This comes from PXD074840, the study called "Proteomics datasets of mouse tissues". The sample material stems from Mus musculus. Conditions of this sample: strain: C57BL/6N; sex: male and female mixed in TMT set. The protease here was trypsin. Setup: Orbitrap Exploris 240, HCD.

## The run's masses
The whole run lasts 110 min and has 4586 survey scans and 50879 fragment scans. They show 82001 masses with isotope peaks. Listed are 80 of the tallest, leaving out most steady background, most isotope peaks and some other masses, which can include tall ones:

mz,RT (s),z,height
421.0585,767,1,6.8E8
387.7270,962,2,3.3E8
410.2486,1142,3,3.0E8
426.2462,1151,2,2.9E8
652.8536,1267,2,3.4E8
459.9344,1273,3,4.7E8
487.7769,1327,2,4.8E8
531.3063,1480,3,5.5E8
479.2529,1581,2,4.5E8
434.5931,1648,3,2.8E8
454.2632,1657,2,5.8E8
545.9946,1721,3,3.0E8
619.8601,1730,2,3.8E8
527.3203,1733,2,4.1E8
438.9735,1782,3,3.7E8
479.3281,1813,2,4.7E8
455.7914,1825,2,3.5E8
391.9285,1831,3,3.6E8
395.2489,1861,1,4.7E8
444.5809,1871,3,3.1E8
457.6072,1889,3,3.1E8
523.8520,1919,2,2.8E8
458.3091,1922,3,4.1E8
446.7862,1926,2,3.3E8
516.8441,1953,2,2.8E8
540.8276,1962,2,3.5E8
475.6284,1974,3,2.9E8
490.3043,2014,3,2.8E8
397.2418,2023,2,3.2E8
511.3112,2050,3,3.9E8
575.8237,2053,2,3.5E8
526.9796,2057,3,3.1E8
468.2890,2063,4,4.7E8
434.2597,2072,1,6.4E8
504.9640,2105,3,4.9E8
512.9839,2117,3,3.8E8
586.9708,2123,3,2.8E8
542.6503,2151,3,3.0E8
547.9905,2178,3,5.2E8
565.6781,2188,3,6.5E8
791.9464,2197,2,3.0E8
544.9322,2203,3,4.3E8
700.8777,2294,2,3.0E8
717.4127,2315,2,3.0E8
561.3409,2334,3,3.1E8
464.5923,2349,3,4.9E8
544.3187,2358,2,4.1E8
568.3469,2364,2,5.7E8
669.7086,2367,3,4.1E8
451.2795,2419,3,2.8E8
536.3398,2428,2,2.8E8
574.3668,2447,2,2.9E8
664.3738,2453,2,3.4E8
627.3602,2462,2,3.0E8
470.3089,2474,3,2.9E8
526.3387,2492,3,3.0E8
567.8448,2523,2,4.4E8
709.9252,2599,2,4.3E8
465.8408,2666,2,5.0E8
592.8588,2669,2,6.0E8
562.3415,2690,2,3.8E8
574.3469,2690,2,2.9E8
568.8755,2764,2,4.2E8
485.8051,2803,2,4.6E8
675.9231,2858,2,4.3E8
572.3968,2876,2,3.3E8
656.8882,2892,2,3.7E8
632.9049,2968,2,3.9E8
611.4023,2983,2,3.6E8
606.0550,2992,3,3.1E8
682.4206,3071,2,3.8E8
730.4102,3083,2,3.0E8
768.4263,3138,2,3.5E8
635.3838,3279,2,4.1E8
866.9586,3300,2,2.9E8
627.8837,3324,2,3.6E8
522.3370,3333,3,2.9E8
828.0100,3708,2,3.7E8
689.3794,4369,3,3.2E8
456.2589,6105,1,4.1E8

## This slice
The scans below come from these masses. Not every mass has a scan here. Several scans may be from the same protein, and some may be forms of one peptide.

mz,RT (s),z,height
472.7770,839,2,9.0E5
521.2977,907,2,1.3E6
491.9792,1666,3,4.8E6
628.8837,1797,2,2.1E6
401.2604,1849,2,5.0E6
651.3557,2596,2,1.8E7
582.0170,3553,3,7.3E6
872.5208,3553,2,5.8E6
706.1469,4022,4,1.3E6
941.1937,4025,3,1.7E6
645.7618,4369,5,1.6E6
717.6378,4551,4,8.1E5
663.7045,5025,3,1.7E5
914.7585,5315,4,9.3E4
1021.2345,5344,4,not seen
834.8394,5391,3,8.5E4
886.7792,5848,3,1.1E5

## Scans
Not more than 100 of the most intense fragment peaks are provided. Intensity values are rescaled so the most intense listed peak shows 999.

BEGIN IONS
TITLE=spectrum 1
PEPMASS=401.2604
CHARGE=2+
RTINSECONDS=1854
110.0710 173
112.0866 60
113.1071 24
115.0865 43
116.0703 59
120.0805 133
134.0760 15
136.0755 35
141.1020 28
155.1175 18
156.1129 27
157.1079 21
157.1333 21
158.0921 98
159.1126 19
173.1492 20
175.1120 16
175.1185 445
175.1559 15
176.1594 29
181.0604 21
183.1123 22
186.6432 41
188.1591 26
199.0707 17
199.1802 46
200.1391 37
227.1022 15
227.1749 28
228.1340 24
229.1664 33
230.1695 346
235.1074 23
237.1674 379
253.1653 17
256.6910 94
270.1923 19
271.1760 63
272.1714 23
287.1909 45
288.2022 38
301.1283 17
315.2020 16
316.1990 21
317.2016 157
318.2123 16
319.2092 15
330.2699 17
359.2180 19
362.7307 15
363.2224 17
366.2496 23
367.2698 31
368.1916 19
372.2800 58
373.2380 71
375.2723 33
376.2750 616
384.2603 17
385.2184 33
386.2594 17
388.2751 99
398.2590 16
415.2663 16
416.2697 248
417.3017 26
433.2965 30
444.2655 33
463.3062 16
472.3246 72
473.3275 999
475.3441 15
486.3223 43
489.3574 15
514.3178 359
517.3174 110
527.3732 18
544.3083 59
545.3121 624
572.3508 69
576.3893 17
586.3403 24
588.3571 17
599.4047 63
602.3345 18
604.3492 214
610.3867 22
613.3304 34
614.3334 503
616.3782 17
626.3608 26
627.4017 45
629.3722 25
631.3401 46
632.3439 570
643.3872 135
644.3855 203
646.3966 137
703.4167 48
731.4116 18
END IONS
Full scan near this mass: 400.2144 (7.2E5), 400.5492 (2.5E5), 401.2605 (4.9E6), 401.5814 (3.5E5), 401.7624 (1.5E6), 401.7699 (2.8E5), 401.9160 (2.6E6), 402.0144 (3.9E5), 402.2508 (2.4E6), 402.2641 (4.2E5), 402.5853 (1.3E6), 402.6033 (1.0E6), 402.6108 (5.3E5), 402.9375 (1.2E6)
Peaks accounted for: -
Proposed peptides: unknown

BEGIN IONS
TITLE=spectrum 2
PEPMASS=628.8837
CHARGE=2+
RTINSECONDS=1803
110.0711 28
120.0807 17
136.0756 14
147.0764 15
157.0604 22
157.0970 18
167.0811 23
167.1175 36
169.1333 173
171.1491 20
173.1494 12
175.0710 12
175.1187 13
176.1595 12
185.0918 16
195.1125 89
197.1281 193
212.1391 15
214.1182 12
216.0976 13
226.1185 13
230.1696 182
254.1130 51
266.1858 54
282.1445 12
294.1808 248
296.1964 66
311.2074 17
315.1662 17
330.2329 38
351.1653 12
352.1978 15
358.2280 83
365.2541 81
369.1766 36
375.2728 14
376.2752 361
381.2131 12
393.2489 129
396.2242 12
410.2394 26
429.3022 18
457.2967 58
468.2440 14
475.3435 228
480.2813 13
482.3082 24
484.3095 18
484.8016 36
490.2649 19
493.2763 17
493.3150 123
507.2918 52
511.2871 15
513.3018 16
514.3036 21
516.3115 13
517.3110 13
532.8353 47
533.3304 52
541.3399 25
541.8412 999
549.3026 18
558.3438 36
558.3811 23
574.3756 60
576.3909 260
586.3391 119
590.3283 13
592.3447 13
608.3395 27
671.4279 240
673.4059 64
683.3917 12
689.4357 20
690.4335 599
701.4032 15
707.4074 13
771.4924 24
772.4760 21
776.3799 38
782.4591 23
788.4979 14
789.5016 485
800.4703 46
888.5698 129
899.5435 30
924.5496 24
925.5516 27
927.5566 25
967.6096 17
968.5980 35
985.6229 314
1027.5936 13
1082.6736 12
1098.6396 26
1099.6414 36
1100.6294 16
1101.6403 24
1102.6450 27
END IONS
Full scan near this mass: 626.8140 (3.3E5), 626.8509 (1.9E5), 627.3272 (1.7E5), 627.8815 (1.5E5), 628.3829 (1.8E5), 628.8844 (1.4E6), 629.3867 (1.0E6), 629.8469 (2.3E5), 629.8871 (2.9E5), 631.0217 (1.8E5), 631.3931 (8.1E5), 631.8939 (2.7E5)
Peaks accounted for:
376.2752	y(1)
574.3756	y(3)
671.4279	y(4)
800.4703	y(5)
899.5435	y(6)
358.2280	b(1)
457.2967	b(2)
586.3391	b(3)
683.3917	b(4)
782.4591	y(5)-18
330.2329	a(1)
429.3022	a(2)
558.3438	a(3)
230.1696	tag ion
Proposed peptides:
1. [TMT6plex]-QVEPPTK[TMT6plex] (95%)

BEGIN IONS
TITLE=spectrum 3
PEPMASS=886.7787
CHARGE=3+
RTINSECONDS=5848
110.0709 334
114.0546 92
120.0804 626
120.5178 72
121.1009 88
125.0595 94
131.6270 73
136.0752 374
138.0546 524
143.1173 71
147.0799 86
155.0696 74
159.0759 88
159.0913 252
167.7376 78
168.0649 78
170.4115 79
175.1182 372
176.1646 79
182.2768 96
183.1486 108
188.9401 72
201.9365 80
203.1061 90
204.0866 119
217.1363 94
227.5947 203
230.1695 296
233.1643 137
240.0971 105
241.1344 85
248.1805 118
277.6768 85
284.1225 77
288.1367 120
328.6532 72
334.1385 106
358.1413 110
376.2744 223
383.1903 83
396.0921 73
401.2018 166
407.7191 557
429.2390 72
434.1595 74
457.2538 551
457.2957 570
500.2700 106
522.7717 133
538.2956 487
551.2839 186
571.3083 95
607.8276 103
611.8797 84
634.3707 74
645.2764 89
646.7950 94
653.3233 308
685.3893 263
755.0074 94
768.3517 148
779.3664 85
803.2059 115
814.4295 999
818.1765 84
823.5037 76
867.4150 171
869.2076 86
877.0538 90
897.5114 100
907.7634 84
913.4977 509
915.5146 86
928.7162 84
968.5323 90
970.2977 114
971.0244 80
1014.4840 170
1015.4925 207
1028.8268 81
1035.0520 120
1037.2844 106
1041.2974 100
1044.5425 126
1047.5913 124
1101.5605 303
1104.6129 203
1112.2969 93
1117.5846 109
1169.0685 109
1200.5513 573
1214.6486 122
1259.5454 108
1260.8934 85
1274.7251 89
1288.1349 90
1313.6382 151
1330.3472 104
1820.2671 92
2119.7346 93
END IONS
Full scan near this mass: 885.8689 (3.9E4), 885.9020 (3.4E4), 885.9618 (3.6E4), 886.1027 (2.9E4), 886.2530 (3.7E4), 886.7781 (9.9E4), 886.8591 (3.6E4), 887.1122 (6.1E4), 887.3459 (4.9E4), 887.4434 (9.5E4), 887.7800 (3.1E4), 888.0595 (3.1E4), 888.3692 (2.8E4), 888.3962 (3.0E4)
Peaks accounted for:
175.1182	y(1)
538.2956	y(4)
653.3233	y(5)
768.3517	y(6)
867.4150	y(7)
1014.4840	y(8)
1200.5513	y(10)
1313.6382	y(11)
457.2957	b(3)
685.3893	b(5)
814.4295	b(6)
913.4977	b(7)
1044.5425	b(8)
1101.5605	b(9)
1214.6486	b(10)
288.1367	int VMG
334.1385	int GEF
358.1413	int PME
120.0804	imm. F
136.0752	imm. Y
230.1695	tag ion
1015.4925	y(8) 13C
Proposed peptides:
1. [TMT6plex]-AGVPMEVMGLMLGEFVDDYTVR (99%)

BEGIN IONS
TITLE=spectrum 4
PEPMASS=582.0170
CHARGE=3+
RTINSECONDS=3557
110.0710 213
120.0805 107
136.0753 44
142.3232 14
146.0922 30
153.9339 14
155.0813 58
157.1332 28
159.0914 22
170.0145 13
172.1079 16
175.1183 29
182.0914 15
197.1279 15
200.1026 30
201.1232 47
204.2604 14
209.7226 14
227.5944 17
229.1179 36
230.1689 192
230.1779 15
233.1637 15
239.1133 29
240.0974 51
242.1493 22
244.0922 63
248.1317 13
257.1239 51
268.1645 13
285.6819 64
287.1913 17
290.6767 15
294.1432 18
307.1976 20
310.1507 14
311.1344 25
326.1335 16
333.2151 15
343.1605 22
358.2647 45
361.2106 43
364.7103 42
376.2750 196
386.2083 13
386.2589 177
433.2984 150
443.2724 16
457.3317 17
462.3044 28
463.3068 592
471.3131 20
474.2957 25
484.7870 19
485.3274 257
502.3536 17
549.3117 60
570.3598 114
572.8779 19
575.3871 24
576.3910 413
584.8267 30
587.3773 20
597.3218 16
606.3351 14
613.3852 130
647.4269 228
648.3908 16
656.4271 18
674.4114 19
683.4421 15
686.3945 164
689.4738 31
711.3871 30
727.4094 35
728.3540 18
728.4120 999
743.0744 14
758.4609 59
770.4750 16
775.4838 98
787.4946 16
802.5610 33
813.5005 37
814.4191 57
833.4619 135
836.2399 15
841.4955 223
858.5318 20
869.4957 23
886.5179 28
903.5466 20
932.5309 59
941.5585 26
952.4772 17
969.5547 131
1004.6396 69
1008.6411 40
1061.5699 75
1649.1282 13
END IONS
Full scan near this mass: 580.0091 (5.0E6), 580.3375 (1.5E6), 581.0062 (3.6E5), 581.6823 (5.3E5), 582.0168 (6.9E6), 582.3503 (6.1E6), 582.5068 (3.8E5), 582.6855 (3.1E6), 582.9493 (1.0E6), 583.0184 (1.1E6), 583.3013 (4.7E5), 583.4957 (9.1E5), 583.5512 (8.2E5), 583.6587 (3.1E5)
Peaks accounted for:
376.2750	y(1)
463.3068	y(2)
576.3910	y(3)
647.4269	y(4)
775.4838	y(5)
903.5466	y(6)
287.1913	b(1)
386.2589	b(2)
485.3274	b(3)
613.3852	b(4)
728.4120	b(5)
841.4955	b(6)
969.5547	b(7)
758.4609	y(5)-17
886.5179	y(6)-17
443.2724	y(6)-18^2
711.3871	b(5)-17
358.2647	a(2)
457.3317	a(3)
813.5005	a(6)
941.5585	a(7)
172.1079	int QA-28
200.1026	int QA
201.1232	int IS
229.1179	int DL
242.1493	int LQ
244.0922	int QD
257.1239	int QQ
343.1605	int VQD
230.1689	tag ion
Proposed peptides:
1. [TMT6plex]-GVVQDLQQAISK[TMT6plex] (99%)
Probably mixed in: [TMT6plex]-VLEDFVEIHGK[TMT6plex] (3+), giving y(2) 433.2984, y(4) 683.4421, b(4) 686.3945, b(5) 833.4619, b(6) 932.5309, b(7) 1061.5699

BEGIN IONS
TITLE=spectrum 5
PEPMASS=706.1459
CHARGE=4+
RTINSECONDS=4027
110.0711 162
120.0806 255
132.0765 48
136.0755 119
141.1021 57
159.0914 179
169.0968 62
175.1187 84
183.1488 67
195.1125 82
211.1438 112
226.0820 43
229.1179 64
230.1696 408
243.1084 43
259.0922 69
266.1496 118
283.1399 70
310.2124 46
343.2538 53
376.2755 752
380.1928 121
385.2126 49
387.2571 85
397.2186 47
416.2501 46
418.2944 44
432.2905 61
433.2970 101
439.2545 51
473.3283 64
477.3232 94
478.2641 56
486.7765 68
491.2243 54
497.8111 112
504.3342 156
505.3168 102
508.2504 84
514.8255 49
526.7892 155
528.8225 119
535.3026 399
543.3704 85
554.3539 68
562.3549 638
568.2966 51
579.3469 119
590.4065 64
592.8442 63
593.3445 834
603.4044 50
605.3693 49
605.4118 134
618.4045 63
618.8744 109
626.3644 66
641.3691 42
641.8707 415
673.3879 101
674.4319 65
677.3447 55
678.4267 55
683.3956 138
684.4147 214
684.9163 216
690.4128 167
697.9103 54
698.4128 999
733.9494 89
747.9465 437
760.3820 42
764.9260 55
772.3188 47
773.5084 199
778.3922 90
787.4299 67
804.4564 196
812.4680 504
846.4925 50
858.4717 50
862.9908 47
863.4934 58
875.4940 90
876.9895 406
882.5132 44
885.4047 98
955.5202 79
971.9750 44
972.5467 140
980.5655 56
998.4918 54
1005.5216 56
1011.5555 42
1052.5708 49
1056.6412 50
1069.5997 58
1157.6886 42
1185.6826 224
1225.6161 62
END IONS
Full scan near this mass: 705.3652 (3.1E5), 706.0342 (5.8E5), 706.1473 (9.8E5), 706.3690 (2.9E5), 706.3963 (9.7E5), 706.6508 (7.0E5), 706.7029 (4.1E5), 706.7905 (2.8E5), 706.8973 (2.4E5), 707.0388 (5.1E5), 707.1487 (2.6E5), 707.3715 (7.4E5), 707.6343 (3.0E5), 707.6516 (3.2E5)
Peaks accounted for:
376.2755	y(1)
562.3549	y(2)
690.4128	y(3)
804.4564	y(4)
875.4940	y(5)
972.5467	y(6)
486.7765	y(6)^2
1069.5997	y(7)
535.3026	y(7)^2
416.2501	b(1)
773.5084	b(2)
387.2571	b(2)^2
1056.6412	b(4)
528.8225	b(4)^2
1185.6826	b(5)
593.3445	b(5)^2
641.8707	b(6)^2
698.4128	b(7)^2
747.9465	b(8)^2
812.4680	b(9)^2
876.9895	b(10)^2
673.3879	y(3)-17
787.4299	y(4)-17
858.4717	y(5)-17
955.5202	y(6)-17
478.2641	y(6)-17^2
1052.5708	y(7)-17
526.7892	y(7)-17^2
1157.6886	a(5)
141.1021	int PA-28
169.0968	int PA
183.1488	int PL-28
195.1125	int PP
211.1438	int PL
229.1179	int VE
243.1084	int NQ
259.0922	int EE
266.1496	int PPA
283.1399	int PAN
310.2124	int PLV
380.1928	int PPAN
439.2545	int EPLV
508.2504	int PPANQ
568.2966	int PLVEE
159.0914	imm. W
230.1696	tag ion
Proposed peptides:
1. [TMT6plex]-WK[TMT6plex]PWEPLVEEPPANQWK[TMT6plex] (99%)

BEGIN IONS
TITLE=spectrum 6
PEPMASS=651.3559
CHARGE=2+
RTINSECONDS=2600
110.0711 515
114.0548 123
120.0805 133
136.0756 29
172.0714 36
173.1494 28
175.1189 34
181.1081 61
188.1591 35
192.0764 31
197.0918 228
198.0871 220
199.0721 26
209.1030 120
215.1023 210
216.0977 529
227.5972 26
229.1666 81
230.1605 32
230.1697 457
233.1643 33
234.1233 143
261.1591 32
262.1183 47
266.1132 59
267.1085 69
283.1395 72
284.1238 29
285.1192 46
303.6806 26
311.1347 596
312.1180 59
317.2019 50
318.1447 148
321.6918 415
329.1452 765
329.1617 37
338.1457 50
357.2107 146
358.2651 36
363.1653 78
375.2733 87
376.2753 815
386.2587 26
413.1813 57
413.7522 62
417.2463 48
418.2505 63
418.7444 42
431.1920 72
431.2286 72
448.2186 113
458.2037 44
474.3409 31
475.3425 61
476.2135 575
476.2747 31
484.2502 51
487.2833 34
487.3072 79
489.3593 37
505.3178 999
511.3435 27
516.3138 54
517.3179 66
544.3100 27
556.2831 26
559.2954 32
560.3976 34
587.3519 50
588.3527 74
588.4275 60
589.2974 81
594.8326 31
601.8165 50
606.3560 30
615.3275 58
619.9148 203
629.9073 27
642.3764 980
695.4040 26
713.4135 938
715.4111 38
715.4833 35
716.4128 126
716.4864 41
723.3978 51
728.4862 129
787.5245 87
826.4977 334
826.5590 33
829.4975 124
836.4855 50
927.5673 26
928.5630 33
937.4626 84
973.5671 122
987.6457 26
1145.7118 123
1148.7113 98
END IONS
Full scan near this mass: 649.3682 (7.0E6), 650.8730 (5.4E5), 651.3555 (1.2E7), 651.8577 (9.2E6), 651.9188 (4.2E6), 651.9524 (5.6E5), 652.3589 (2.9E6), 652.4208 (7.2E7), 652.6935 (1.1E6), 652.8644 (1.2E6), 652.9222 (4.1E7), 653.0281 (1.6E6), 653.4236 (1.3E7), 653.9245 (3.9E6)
Peaks accounted for:
376.2753	y(1)
505.3178	y(2)
642.3764	y(3)
713.4135	y(4)
357.2107	y(4)^2
826.4977	y(5)
413.7522	y(5)^2
973.5671	y(6)
487.2833	y(6)^2
544.3100	y(7)^2
594.8326	y(8)^2
114.0548	b(1)
215.1023	b(2)
329.1452	b(3)
476.2135	b(4)
589.2974	b(5)
358.2651	y(1)-18
487.3072	y(2)-18
695.4040	y(4)-18
197.0918	b(2)-18
311.1347	b(3)-18
312.1180	b(3)-17
458.2037	b(4)-18
448.2186	a(4)
181.1081	int AH-28
198.0871	int TN-18
209.1030	int AH
216.0977	int TN
233.1643	int FL-28
234.1233	int NF-28
261.1591	int FL
262.1183	int NF
267.1085	int HE
338.1457	int AHE
363.1653	int TNF
110.0711	imm. H
120.0805	imm. F
230.1697	tag ion
Proposed peptides:
1. [Acetyl]-ATNFLAHEK[TMT6plex] (99%)

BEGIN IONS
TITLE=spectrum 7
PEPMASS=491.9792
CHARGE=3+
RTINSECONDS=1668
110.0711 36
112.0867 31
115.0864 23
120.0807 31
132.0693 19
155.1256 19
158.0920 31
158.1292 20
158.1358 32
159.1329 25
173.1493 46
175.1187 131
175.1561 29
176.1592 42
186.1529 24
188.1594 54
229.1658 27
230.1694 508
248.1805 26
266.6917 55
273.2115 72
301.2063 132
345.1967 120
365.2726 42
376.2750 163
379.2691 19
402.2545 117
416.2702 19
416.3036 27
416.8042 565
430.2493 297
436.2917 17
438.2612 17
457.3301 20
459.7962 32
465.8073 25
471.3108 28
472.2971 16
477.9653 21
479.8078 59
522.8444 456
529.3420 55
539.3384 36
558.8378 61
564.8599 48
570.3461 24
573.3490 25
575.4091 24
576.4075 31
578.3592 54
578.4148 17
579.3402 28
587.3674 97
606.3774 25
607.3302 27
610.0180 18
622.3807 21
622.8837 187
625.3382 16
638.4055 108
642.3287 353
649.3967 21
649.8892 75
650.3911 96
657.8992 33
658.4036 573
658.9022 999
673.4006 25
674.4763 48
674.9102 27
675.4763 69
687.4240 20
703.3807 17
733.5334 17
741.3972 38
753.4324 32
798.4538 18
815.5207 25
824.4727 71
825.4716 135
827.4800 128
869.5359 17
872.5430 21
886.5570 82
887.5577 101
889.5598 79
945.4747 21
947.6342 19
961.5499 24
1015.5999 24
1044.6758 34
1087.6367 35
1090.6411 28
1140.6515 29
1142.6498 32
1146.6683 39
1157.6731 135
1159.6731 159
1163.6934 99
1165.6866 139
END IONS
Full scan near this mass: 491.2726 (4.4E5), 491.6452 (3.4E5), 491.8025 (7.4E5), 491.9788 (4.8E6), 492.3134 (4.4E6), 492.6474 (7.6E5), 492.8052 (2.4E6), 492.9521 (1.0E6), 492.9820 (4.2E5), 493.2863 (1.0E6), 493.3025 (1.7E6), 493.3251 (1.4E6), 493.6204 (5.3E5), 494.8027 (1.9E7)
Peaks accounted for:
376.2750	y(1)
733.5334	y(2)
416.8042	y(3)^2
947.6342	y(4)
1044.6758	y(5)
522.8444	y(5)^2
587.3674	y(6)^2
301.2063	b(1)
430.2493	b(2)
642.3287	b(4)
741.3972	b(5)
465.8073	y(4)-17^2
578.3592	y(6)-18^2
273.2115	a(1)
402.2545	a(2)
230.1694	tag ion
Proposed peptides:
1. [TMT6plex]-AEPDVK[TMT6plex]K[TMT6plex] (99%)

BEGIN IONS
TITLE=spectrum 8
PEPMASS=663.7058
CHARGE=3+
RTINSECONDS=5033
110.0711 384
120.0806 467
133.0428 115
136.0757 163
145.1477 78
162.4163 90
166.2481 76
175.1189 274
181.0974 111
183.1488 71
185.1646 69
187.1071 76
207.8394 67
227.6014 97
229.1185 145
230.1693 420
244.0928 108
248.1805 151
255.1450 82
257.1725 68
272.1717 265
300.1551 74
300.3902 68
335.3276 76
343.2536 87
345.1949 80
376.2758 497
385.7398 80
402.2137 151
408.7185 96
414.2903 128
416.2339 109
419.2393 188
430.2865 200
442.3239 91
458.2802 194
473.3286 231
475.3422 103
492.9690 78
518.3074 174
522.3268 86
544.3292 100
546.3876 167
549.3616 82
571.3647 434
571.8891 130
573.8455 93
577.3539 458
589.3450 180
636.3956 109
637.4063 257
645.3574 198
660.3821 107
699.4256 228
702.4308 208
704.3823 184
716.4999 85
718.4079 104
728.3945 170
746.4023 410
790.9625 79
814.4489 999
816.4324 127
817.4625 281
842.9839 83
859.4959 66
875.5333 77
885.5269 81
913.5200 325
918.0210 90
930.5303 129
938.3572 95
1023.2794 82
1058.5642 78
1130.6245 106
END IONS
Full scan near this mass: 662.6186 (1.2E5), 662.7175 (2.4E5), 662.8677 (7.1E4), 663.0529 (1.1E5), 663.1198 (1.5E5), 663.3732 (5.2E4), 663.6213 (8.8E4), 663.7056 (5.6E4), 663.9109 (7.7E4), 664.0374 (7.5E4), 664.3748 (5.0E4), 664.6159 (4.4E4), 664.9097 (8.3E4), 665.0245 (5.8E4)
Peaks accounted for:
175.1189	y(1)
419.2393	y(3)
518.3074	y(4)
589.3450	y(5)
702.4308	y(6)
817.4625	y(7)
1130.6245	y(10)
645.3574	b(3)
746.4023	b(4)
859.4959	b(5)
930.5303	b(6)
402.2137	y(3)-17
913.5200	y(8)-17
728.3945	b(4)-18
718.4079	a(4)
300.1551	int DLA
120.0806	imm. F
230.1693	tag ion
Proposed peptides:
1. [TMT6plex]-WTQTLAELDLAVPFR (95%)

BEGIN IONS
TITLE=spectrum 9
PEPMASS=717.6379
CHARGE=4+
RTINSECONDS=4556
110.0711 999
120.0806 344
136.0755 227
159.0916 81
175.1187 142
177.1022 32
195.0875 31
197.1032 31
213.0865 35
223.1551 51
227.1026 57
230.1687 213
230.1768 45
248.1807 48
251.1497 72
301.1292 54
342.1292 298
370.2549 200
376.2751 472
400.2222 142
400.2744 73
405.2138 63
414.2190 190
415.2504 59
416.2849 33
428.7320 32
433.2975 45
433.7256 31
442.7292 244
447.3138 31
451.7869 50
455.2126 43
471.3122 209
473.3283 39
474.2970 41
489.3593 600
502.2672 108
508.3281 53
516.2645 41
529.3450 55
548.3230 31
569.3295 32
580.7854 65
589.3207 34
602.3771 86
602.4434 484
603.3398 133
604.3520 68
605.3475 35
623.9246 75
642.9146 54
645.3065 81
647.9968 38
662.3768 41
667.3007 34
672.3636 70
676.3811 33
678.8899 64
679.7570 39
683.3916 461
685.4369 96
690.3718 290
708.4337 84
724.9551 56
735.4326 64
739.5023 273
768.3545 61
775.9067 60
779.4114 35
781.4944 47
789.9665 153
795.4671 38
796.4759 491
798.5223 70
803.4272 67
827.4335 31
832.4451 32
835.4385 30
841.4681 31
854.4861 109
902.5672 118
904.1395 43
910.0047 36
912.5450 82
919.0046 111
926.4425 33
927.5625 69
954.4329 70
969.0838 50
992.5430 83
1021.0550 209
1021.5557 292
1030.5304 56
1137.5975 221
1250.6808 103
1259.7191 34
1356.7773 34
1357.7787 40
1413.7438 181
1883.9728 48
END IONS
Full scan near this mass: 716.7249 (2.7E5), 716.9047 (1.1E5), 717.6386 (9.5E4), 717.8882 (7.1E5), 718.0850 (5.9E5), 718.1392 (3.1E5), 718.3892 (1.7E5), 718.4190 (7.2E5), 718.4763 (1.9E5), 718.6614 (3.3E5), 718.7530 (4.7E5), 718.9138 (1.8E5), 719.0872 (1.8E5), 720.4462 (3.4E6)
Peaks accounted for:
175.1187	y(1)
529.3450	y(5)
685.4369	y(7)
798.5223	y(8)
927.5625	y(9)
642.9146	y(10)^2
708.4337	y(11)^2
789.9665	y(12)^2
854.4861	y(13)^2
919.0046	y(14)^2
992.5430	y(15)^2
1021.0550	y(16)^2
474.2970	b(2)
603.3398	b(3)
690.3718	b(4)
827.4335	b(5)
414.2190	b(5)^2
442.7292	b(6)^2
516.2645	b(7)^2
580.7854	b(8)^2
645.3065	b(9)^2
781.4944	y(8)-17
910.0047	y(14)-18^2
672.3636	b(4)-18
405.2138	b(5)-18^2
433.7256	b(6)-18^2
662.3768	a(4)
110.0711	imm. H
120.0806	imm. F
136.0755	imm. Y
230.1687	tag ion
1021.5557	y(16)^2 13C
Proposed peptides:
1. [TMT6plex]-LMESHGFEEYMK[TMT6plex]ELGVGLALR (99%)
Probably mixed in: [TMT6plex]-GLAPDLPEDLYHLIK[TMT6plex] (3+), giving y(1) 376.2751, b(2) 400.2744, b(3) 471.3122, y(2) 489.3593, y(3) 602.4434, b(5) 683.3916, y(4) 739.5023, b(6) 796.4759, y(5) 902.5672, b(9) 1137.5975, b(10) 1250.6808, y(8) 1259.7191, y(9) 1356.7773, b(11) 1413.7438

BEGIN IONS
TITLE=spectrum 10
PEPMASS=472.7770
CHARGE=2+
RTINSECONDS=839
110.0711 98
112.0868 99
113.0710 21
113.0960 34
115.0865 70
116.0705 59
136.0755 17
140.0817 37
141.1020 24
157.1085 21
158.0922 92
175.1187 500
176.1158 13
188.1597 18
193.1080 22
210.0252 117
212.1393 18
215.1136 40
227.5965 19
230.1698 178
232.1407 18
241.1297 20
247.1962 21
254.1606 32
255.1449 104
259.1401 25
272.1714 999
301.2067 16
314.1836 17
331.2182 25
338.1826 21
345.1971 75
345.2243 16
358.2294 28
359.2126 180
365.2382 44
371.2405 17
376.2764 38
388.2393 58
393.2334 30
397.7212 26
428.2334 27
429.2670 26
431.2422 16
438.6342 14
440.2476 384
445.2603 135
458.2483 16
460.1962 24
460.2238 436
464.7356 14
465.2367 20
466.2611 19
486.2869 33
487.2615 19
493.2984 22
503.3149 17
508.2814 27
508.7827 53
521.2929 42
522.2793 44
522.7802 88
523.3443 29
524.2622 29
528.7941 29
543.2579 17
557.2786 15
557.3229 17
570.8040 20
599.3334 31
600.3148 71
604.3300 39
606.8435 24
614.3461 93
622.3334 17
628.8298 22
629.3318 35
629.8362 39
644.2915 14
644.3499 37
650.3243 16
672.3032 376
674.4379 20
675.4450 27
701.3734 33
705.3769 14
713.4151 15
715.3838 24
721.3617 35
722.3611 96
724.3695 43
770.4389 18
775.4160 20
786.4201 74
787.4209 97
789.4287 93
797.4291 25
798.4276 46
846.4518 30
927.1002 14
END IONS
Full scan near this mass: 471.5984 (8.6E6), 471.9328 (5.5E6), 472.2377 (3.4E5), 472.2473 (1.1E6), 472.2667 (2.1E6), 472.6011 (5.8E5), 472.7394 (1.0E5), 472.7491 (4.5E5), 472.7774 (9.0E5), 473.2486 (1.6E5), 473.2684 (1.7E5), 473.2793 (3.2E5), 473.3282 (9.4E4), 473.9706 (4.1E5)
Peaks accounted for:
175.1187	y(1)
232.1407	y(2)
644.3499	y(7)
301.2067	b(1)
358.2294	b(2)
429.2670	b(3)
486.2869	b(4)
614.3461	b(5)
713.4151	b(6)
770.4389	b(7)
157.1085	y(1)-18
158.0922	y(1)-17
215.1136	y(2)-17
314.1836	y(3)-17
112.0868	imm. R-17
230.1698	tag ion
Proposed peptides:
1. [TMT6plex]-AGAGQVGR (90%)

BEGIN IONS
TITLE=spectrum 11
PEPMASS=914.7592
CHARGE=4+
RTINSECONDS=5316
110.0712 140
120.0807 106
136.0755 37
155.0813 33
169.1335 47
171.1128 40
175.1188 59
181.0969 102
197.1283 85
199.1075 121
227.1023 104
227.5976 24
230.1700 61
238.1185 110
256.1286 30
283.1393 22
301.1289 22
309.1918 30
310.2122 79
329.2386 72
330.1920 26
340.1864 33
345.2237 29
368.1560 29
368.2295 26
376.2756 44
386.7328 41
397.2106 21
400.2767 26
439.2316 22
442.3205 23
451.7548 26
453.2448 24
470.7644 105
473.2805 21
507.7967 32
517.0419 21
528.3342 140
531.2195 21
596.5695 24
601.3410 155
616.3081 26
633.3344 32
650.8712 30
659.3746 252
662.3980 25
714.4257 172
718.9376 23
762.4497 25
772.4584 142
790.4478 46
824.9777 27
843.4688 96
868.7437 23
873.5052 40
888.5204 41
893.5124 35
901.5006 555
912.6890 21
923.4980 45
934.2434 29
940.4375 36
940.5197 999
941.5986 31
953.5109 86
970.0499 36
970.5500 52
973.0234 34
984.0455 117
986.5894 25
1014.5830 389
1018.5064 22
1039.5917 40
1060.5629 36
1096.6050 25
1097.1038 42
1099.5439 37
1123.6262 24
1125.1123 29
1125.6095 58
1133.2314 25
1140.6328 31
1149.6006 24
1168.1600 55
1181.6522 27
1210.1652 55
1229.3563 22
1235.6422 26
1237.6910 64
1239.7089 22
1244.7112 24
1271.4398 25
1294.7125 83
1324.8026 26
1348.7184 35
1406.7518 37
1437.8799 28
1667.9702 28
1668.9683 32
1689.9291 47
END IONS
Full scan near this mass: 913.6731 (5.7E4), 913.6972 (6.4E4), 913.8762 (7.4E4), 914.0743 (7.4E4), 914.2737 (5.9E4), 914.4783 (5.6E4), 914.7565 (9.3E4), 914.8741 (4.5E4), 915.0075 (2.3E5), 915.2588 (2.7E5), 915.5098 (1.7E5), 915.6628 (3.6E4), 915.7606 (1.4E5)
Peaks accounted for:
175.1188	y(1)
345.2237	y(3)
473.2805	y(4)
601.3410	y(6)
714.4257	y(7)
843.4688	y(8)
940.5197	y(9)
470.7644	y(9)^2
1039.5917	y(10)
1140.6328	y(11)
1237.6910	y(12)
1294.7125	y(13)
1689.9291	y(17)
329.2386	b(1)
400.2767	b(2)
528.3342	b(3)
659.3746	b(4)
772.4584	b(5)
901.5006	b(6)
1014.5830	b(7)
984.0455	b(15)^2
1096.6050	b(17)^2
1125.1123	b(18)^2
1181.6522	b(19)^2
1210.1652	b(20)^2
923.4980	y(9)-17
893.5124	b(14)-18^2
873.5052	a(6)
986.5894	a(7)
155.0813	int GP
169.1335	int PV-28
171.1128	int GL
181.0969	int PT-18
197.1283	int PV
199.1075	int PT
227.1023	int PE
238.1185	int GPT-18
256.1286	int GPT
283.1393	int PQG
301.1289	int HY
310.2122	int IPV
340.1864	int EIP
368.1560	int TEH
397.2106	int PELG
453.2448	int PQGLG
531.2195	int TEHY
110.0712	imm. H
136.0755	imm. Y
230.1700	tag ion
1097.1038	b(17)^2 13C
1125.6095	b(18)^2 13C
Proposed peptides:
1. [TMT6plex]-VAQMLEIPVLLTEHYPQGLGPTVPELGAQGLR (99%)

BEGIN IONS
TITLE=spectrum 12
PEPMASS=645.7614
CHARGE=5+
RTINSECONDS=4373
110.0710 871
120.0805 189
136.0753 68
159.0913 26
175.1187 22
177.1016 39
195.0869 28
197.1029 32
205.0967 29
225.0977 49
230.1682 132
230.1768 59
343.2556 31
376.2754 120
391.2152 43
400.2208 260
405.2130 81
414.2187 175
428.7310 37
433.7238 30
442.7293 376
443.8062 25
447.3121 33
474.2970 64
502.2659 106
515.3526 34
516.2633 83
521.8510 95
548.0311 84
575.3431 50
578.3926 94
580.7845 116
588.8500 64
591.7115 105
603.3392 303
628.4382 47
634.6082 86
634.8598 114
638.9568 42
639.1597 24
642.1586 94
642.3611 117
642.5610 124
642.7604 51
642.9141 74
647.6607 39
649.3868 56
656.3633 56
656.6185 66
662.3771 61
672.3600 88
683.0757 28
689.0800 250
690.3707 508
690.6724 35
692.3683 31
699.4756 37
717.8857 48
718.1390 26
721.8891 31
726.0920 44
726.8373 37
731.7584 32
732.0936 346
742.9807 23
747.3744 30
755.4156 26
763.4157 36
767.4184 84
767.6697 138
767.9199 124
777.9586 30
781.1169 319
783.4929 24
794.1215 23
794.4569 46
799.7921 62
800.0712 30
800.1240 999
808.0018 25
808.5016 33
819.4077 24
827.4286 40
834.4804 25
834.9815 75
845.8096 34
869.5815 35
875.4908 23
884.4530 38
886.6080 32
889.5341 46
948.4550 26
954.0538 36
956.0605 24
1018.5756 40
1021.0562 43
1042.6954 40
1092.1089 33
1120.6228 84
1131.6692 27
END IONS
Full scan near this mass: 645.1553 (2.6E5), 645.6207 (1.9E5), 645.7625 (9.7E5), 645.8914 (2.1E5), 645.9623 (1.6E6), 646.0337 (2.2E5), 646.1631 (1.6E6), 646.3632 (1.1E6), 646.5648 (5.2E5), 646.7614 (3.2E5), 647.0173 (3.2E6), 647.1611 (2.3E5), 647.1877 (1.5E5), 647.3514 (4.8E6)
Relative to scan 9, the neutral mass is about 357.25 Da heavier. Recurring here: scan 9's b(2), b(3), b(4), b(5), b(5)^2, b(6)^2, b(7)^2 and b(8)^2. Moved by the same mass: that scan's y(5) to 886.6080 (y(6) here), y(7) to 1042.6954 (y(8) here).
Peaks accounted for:
376.2754	y(1)
886.6080	y(6)
443.8062	y(6)^2
1042.6954	y(8)
521.8510	y(8)^2
578.3926	y(9)^2
642.9141	y(10)^2
548.0311	y(11)^3
591.7115	y(12)^3
689.0800	y(14)^3
732.0936	y(15)^3
781.1169	y(16)^3
800.1240	y(17)^3
845.8096	y(18)^3
343.2556	b(1)
474.2970	b(2)
603.3392	b(3)
690.3707	b(4)
827.4286	b(5)
414.2187	b(5)^2
884.4530	b(6)
442.7293	b(6)^2
516.2633	b(7)^2
580.7845	b(8)^2
726.8373	b(10)^2
647.6607	b(12)^3
690.6724	b(13)^3
747.3744	b(15)^3
515.3526	y(2)-17
628.4382	y(3)-17
699.4756	y(4)-17
869.5815	y(6)-17
672.3600	b(4)-18
405.2130	b(5)-18^2
433.7238	b(6)-18^2
575.3431	a(3)
662.3771	a(4)
642.1586	p-18^5
642.3611	p-17^5
177.1016	int GF-28
195.0869	int HG
197.1029	int SH-28
205.0967	int GF
225.0977	int SH
110.0710	imm. H
120.0805	imm. F
136.0753	imm. Y
230.1682	tag ion
642.5610	p-17^5 13C
642.7604	p-17^5 13C2
Proposed peptides:
1. [TMT6plex]-LMESHGFEEYMK[TMT6plex]ELGVGLALRK[TMT6plex] (99%)

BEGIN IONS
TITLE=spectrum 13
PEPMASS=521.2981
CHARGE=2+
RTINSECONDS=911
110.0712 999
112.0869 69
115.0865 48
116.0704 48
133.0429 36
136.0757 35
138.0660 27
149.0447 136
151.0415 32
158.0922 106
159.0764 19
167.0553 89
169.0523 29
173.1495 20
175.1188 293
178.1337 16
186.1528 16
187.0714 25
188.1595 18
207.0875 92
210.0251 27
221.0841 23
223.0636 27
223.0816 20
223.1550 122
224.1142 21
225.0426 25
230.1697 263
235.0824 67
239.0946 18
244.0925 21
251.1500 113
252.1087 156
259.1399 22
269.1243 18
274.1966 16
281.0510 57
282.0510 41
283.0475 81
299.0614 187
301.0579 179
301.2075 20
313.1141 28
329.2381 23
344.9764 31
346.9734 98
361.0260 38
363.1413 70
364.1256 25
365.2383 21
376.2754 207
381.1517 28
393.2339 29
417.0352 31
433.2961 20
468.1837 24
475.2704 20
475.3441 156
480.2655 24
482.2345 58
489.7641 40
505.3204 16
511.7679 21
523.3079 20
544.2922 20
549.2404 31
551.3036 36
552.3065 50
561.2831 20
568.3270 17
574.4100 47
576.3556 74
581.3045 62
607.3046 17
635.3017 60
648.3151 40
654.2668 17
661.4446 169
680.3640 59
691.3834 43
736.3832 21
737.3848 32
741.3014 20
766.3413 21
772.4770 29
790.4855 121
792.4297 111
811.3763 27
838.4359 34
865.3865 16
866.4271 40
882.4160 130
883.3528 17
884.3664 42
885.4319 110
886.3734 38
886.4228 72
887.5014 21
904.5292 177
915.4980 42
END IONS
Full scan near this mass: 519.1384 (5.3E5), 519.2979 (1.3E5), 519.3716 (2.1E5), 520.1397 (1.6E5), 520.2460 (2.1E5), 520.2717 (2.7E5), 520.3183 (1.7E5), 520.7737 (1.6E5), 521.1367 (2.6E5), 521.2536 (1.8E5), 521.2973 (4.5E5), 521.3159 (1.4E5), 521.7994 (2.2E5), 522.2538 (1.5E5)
Peaks accounted for:
376.2754	y(1)
475.3441	y(2)
574.4100	y(3)
661.4446	y(4)
790.4855	y(5)
904.5292	y(6)
252.1087	b(2)
381.1517	b(3)
468.1837	b(4)
772.4770	y(5)-18
887.5014	y(6)-17
235.0824	b(2)-17
363.1413	b(3)-18
364.1256	b(3)-17
549.2404	b(5)-18
648.3151	b(6)-18
224.1142	a(2)
110.0712	imm. H
230.1697	tag ion
Proposed peptides:
1. HNESVVK[TMT6plex] (99%)

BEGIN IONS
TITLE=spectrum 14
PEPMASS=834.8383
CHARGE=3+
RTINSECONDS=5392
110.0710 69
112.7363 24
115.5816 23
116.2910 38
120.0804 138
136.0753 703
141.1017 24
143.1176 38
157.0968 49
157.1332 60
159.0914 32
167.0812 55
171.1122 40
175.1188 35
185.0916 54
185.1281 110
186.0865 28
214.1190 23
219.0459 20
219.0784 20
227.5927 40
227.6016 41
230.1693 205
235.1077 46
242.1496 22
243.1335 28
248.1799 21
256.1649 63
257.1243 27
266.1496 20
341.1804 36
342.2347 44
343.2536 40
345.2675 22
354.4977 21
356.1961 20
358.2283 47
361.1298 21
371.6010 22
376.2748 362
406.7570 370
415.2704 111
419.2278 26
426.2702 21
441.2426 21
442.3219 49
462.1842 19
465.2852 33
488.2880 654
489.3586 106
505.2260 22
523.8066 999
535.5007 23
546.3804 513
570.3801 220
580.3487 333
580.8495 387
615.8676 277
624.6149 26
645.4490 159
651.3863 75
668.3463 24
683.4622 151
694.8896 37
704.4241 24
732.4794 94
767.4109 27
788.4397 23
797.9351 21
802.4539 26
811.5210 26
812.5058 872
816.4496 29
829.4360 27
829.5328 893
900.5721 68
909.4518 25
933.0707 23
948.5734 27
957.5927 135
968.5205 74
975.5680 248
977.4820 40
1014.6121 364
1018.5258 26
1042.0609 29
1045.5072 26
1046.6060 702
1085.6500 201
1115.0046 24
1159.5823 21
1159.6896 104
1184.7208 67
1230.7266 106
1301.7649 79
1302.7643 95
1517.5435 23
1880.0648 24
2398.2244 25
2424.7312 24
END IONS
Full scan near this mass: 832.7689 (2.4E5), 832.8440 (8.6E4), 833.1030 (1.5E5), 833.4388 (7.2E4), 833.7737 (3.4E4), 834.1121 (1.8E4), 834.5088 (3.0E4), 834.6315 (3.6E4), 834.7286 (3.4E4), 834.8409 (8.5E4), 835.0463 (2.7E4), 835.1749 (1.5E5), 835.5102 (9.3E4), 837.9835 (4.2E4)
Peaks accounted for: -
Proposed peptides: no reliable match

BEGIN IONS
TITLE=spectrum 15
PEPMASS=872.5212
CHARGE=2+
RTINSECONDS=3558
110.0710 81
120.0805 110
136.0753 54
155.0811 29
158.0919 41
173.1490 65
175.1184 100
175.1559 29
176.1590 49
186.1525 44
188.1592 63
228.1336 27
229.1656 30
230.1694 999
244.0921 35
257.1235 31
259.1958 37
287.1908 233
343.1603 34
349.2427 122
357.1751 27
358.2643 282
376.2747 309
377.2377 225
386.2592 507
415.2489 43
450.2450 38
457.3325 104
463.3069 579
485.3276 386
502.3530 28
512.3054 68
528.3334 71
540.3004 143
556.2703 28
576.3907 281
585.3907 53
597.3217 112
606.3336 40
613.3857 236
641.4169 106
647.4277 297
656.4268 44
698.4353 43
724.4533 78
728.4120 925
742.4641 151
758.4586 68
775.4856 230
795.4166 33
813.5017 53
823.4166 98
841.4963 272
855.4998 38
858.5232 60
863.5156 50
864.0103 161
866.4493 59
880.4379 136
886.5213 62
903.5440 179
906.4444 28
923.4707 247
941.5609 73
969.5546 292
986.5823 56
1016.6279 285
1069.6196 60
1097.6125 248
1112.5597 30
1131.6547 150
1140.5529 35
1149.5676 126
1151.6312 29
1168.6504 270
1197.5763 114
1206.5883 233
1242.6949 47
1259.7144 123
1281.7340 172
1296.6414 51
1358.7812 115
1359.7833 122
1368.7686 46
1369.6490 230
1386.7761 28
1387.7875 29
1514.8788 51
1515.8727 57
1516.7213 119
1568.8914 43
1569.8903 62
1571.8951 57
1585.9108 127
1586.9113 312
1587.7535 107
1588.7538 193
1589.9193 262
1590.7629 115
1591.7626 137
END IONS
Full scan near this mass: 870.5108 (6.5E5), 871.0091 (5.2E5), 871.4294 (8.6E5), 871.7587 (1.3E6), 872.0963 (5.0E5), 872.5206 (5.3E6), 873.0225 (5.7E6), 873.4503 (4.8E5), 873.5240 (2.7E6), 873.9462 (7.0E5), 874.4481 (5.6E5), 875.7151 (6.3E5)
The same neutral mass as scan 4, in a different charge state and at about the same time. The peaks in common include scan 4's b(6), b(7), y(1), y(2), y(3), y(4), y(5) and y(6).
Peaks accounted for:
376.2747	y(1)
463.3069	y(2)
576.3907	y(3)
647.4277	y(4)
775.4856	y(5)
903.5440	y(6)
1016.6279	y(7)
1131.6547	y(8)
1259.7144	y(9)
1358.7812	y(10)
287.1908	b(1)
386.2592	b(2)
485.3276	b(3)
613.3857	b(4)
728.4120	b(5)
841.4963	b(6)
969.5546	b(7)
1097.6125	b(8)
1168.6504	b(9)
1281.7340	b(10)
1368.7686	b(11)
758.4586	y(5)-17
886.5213	y(6)-17
1242.6949	y(9)-17
1151.6312	b(9)-17
259.1958	a(1)
358.2643	a(2)
457.3325	a(3)
585.3907	a(4)
813.5017	a(6)
941.5609	a(7)
1069.6196	a(8)
863.5156	p-18^2
864.0103	p-17^2
228.1336	int VQ
244.0921	int QD
257.1235	int QQ
343.1603	int VQD
357.1751	int QDL
230.1694	tag ion
1359.7833	y(10) 13C
Proposed peptides:
1. [TMT6plex]-GVVQDLQQAISK[TMT6plex] (99%)
Probably mixed in: [TMT6plex]-FYGPEGPYGVFAGR (2+), giving y(1) 175.1184, y(4) 450.2450, b(2) 540.3004, b(3) 597.3217, y(6) 606.3336, b(5) 823.4166, y(8) 866.4493, b(6) 880.4379, y(9) 923.4707, b(8) 1140.5529, y(11) 1149.5676, b(9) 1197.5763, y(12) 1206.5883, b(10) 1296.6414, y(13) 1369.6490

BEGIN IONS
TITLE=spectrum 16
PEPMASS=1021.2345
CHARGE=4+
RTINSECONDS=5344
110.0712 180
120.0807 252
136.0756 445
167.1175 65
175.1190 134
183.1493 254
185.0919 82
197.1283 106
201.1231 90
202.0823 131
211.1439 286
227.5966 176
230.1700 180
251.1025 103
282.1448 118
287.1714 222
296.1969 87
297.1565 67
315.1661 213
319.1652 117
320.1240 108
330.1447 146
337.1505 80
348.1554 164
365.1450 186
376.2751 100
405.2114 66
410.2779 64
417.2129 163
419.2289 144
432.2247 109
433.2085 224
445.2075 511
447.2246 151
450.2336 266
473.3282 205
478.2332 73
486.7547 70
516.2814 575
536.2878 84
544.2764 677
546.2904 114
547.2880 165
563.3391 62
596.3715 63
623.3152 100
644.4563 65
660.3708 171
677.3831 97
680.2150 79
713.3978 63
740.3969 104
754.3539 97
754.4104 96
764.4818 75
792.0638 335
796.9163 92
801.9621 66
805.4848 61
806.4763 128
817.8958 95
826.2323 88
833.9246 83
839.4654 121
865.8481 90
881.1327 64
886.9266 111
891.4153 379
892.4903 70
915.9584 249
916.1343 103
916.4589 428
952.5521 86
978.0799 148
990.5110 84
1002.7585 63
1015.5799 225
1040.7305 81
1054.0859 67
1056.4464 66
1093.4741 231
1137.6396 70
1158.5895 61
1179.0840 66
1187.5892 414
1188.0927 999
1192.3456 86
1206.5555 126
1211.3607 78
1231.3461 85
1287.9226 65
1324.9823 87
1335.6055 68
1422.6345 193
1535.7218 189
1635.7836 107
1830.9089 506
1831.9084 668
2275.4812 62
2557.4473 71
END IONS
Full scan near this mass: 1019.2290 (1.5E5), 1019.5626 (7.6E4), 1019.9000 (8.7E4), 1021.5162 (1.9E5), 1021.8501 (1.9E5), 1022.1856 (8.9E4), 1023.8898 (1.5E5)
Peaks accounted for: -
Proposed peptides: unassigned

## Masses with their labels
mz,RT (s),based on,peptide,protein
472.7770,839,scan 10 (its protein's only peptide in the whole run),[TMT6plex]-AGAGQVGR,Ddrgk1 (rests on one peptide)
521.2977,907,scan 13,HNESVVK[TMT6plex],Psmd14
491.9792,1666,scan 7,[TMT6plex]-AEPDVK[TMT6plex]K[TMT6plex],Ndufa5
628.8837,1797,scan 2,[TMT6plex]-QVEPPTK[TMT6plex],Eef1d
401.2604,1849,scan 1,unknown,-
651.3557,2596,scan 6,[Acetyl]-ATNFLAHEK[TMT6plex],Eef1d
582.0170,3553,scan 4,[TMT6plex]-GVVQDLQQAISK[TMT6plex],Eef1d
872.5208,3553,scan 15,[TMT6plex]-GVVQDLQQAISK[TMT6plex],Eef1d
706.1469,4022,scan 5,[TMT6plex]-WK[TMT6plex]PWEPLVEEPPANQWK[TMT6plex],Ndufa5
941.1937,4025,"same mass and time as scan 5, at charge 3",[TMT6plex]-WK[TMT6plex]PWEPLVEEPPANQWK[TMT6plex],Ndufa5
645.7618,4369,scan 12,[TMT6plex]-LMESHGFEEYMK[TMT6plex]ELGVGLALRK[TMT6plex],Fabp5
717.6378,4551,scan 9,[TMT6plex]-LMESHGFEEYMK[TMT6plex]ELGVGLALR,Fabp5
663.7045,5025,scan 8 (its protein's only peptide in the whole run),[TMT6plex]-WTQTLAELDLAVPFR,Nudc (rests on one peptide)
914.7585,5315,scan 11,[TMT6plex]-VAQMLEIPVLLTEHYPQGLGPTVPELGAQGLR,Isoc2b
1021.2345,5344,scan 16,unknown,-
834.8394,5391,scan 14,unknown,-
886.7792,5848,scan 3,[TMT6plex]-AGVPMEVMGLMLGEFVDDYTVR,Psmd14

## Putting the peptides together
- Scans 2, 4, 6 and 15: 3 peptides of Elongation factor 1-delta (Eef1d, P57776). These scans cover residues 2-10, 96-107 and 137-143 of its 281 residues.
- Scans 3 and 13: 2 peptides of 26S proteasome non-ATPase regulatory subunit 14 (Psmd14, O35593). These scans cover residues 47-68 and 240-246 of its 310 residues.
- Scans 5 and 7: 2 peptides of NADH dehydrogenase [ubiquinone] 1 alpha subcomplex subunit 5 (Ndufa5, Q9CPP6). These scans cover residues 61-67 and 97-113 of its 116 residues.
- Scans 9 and 12: 2 peptides of Fatty acid-binding protein 5 (Fabp5, Q05816). These scans cover residues 13-34 of its 135 residues.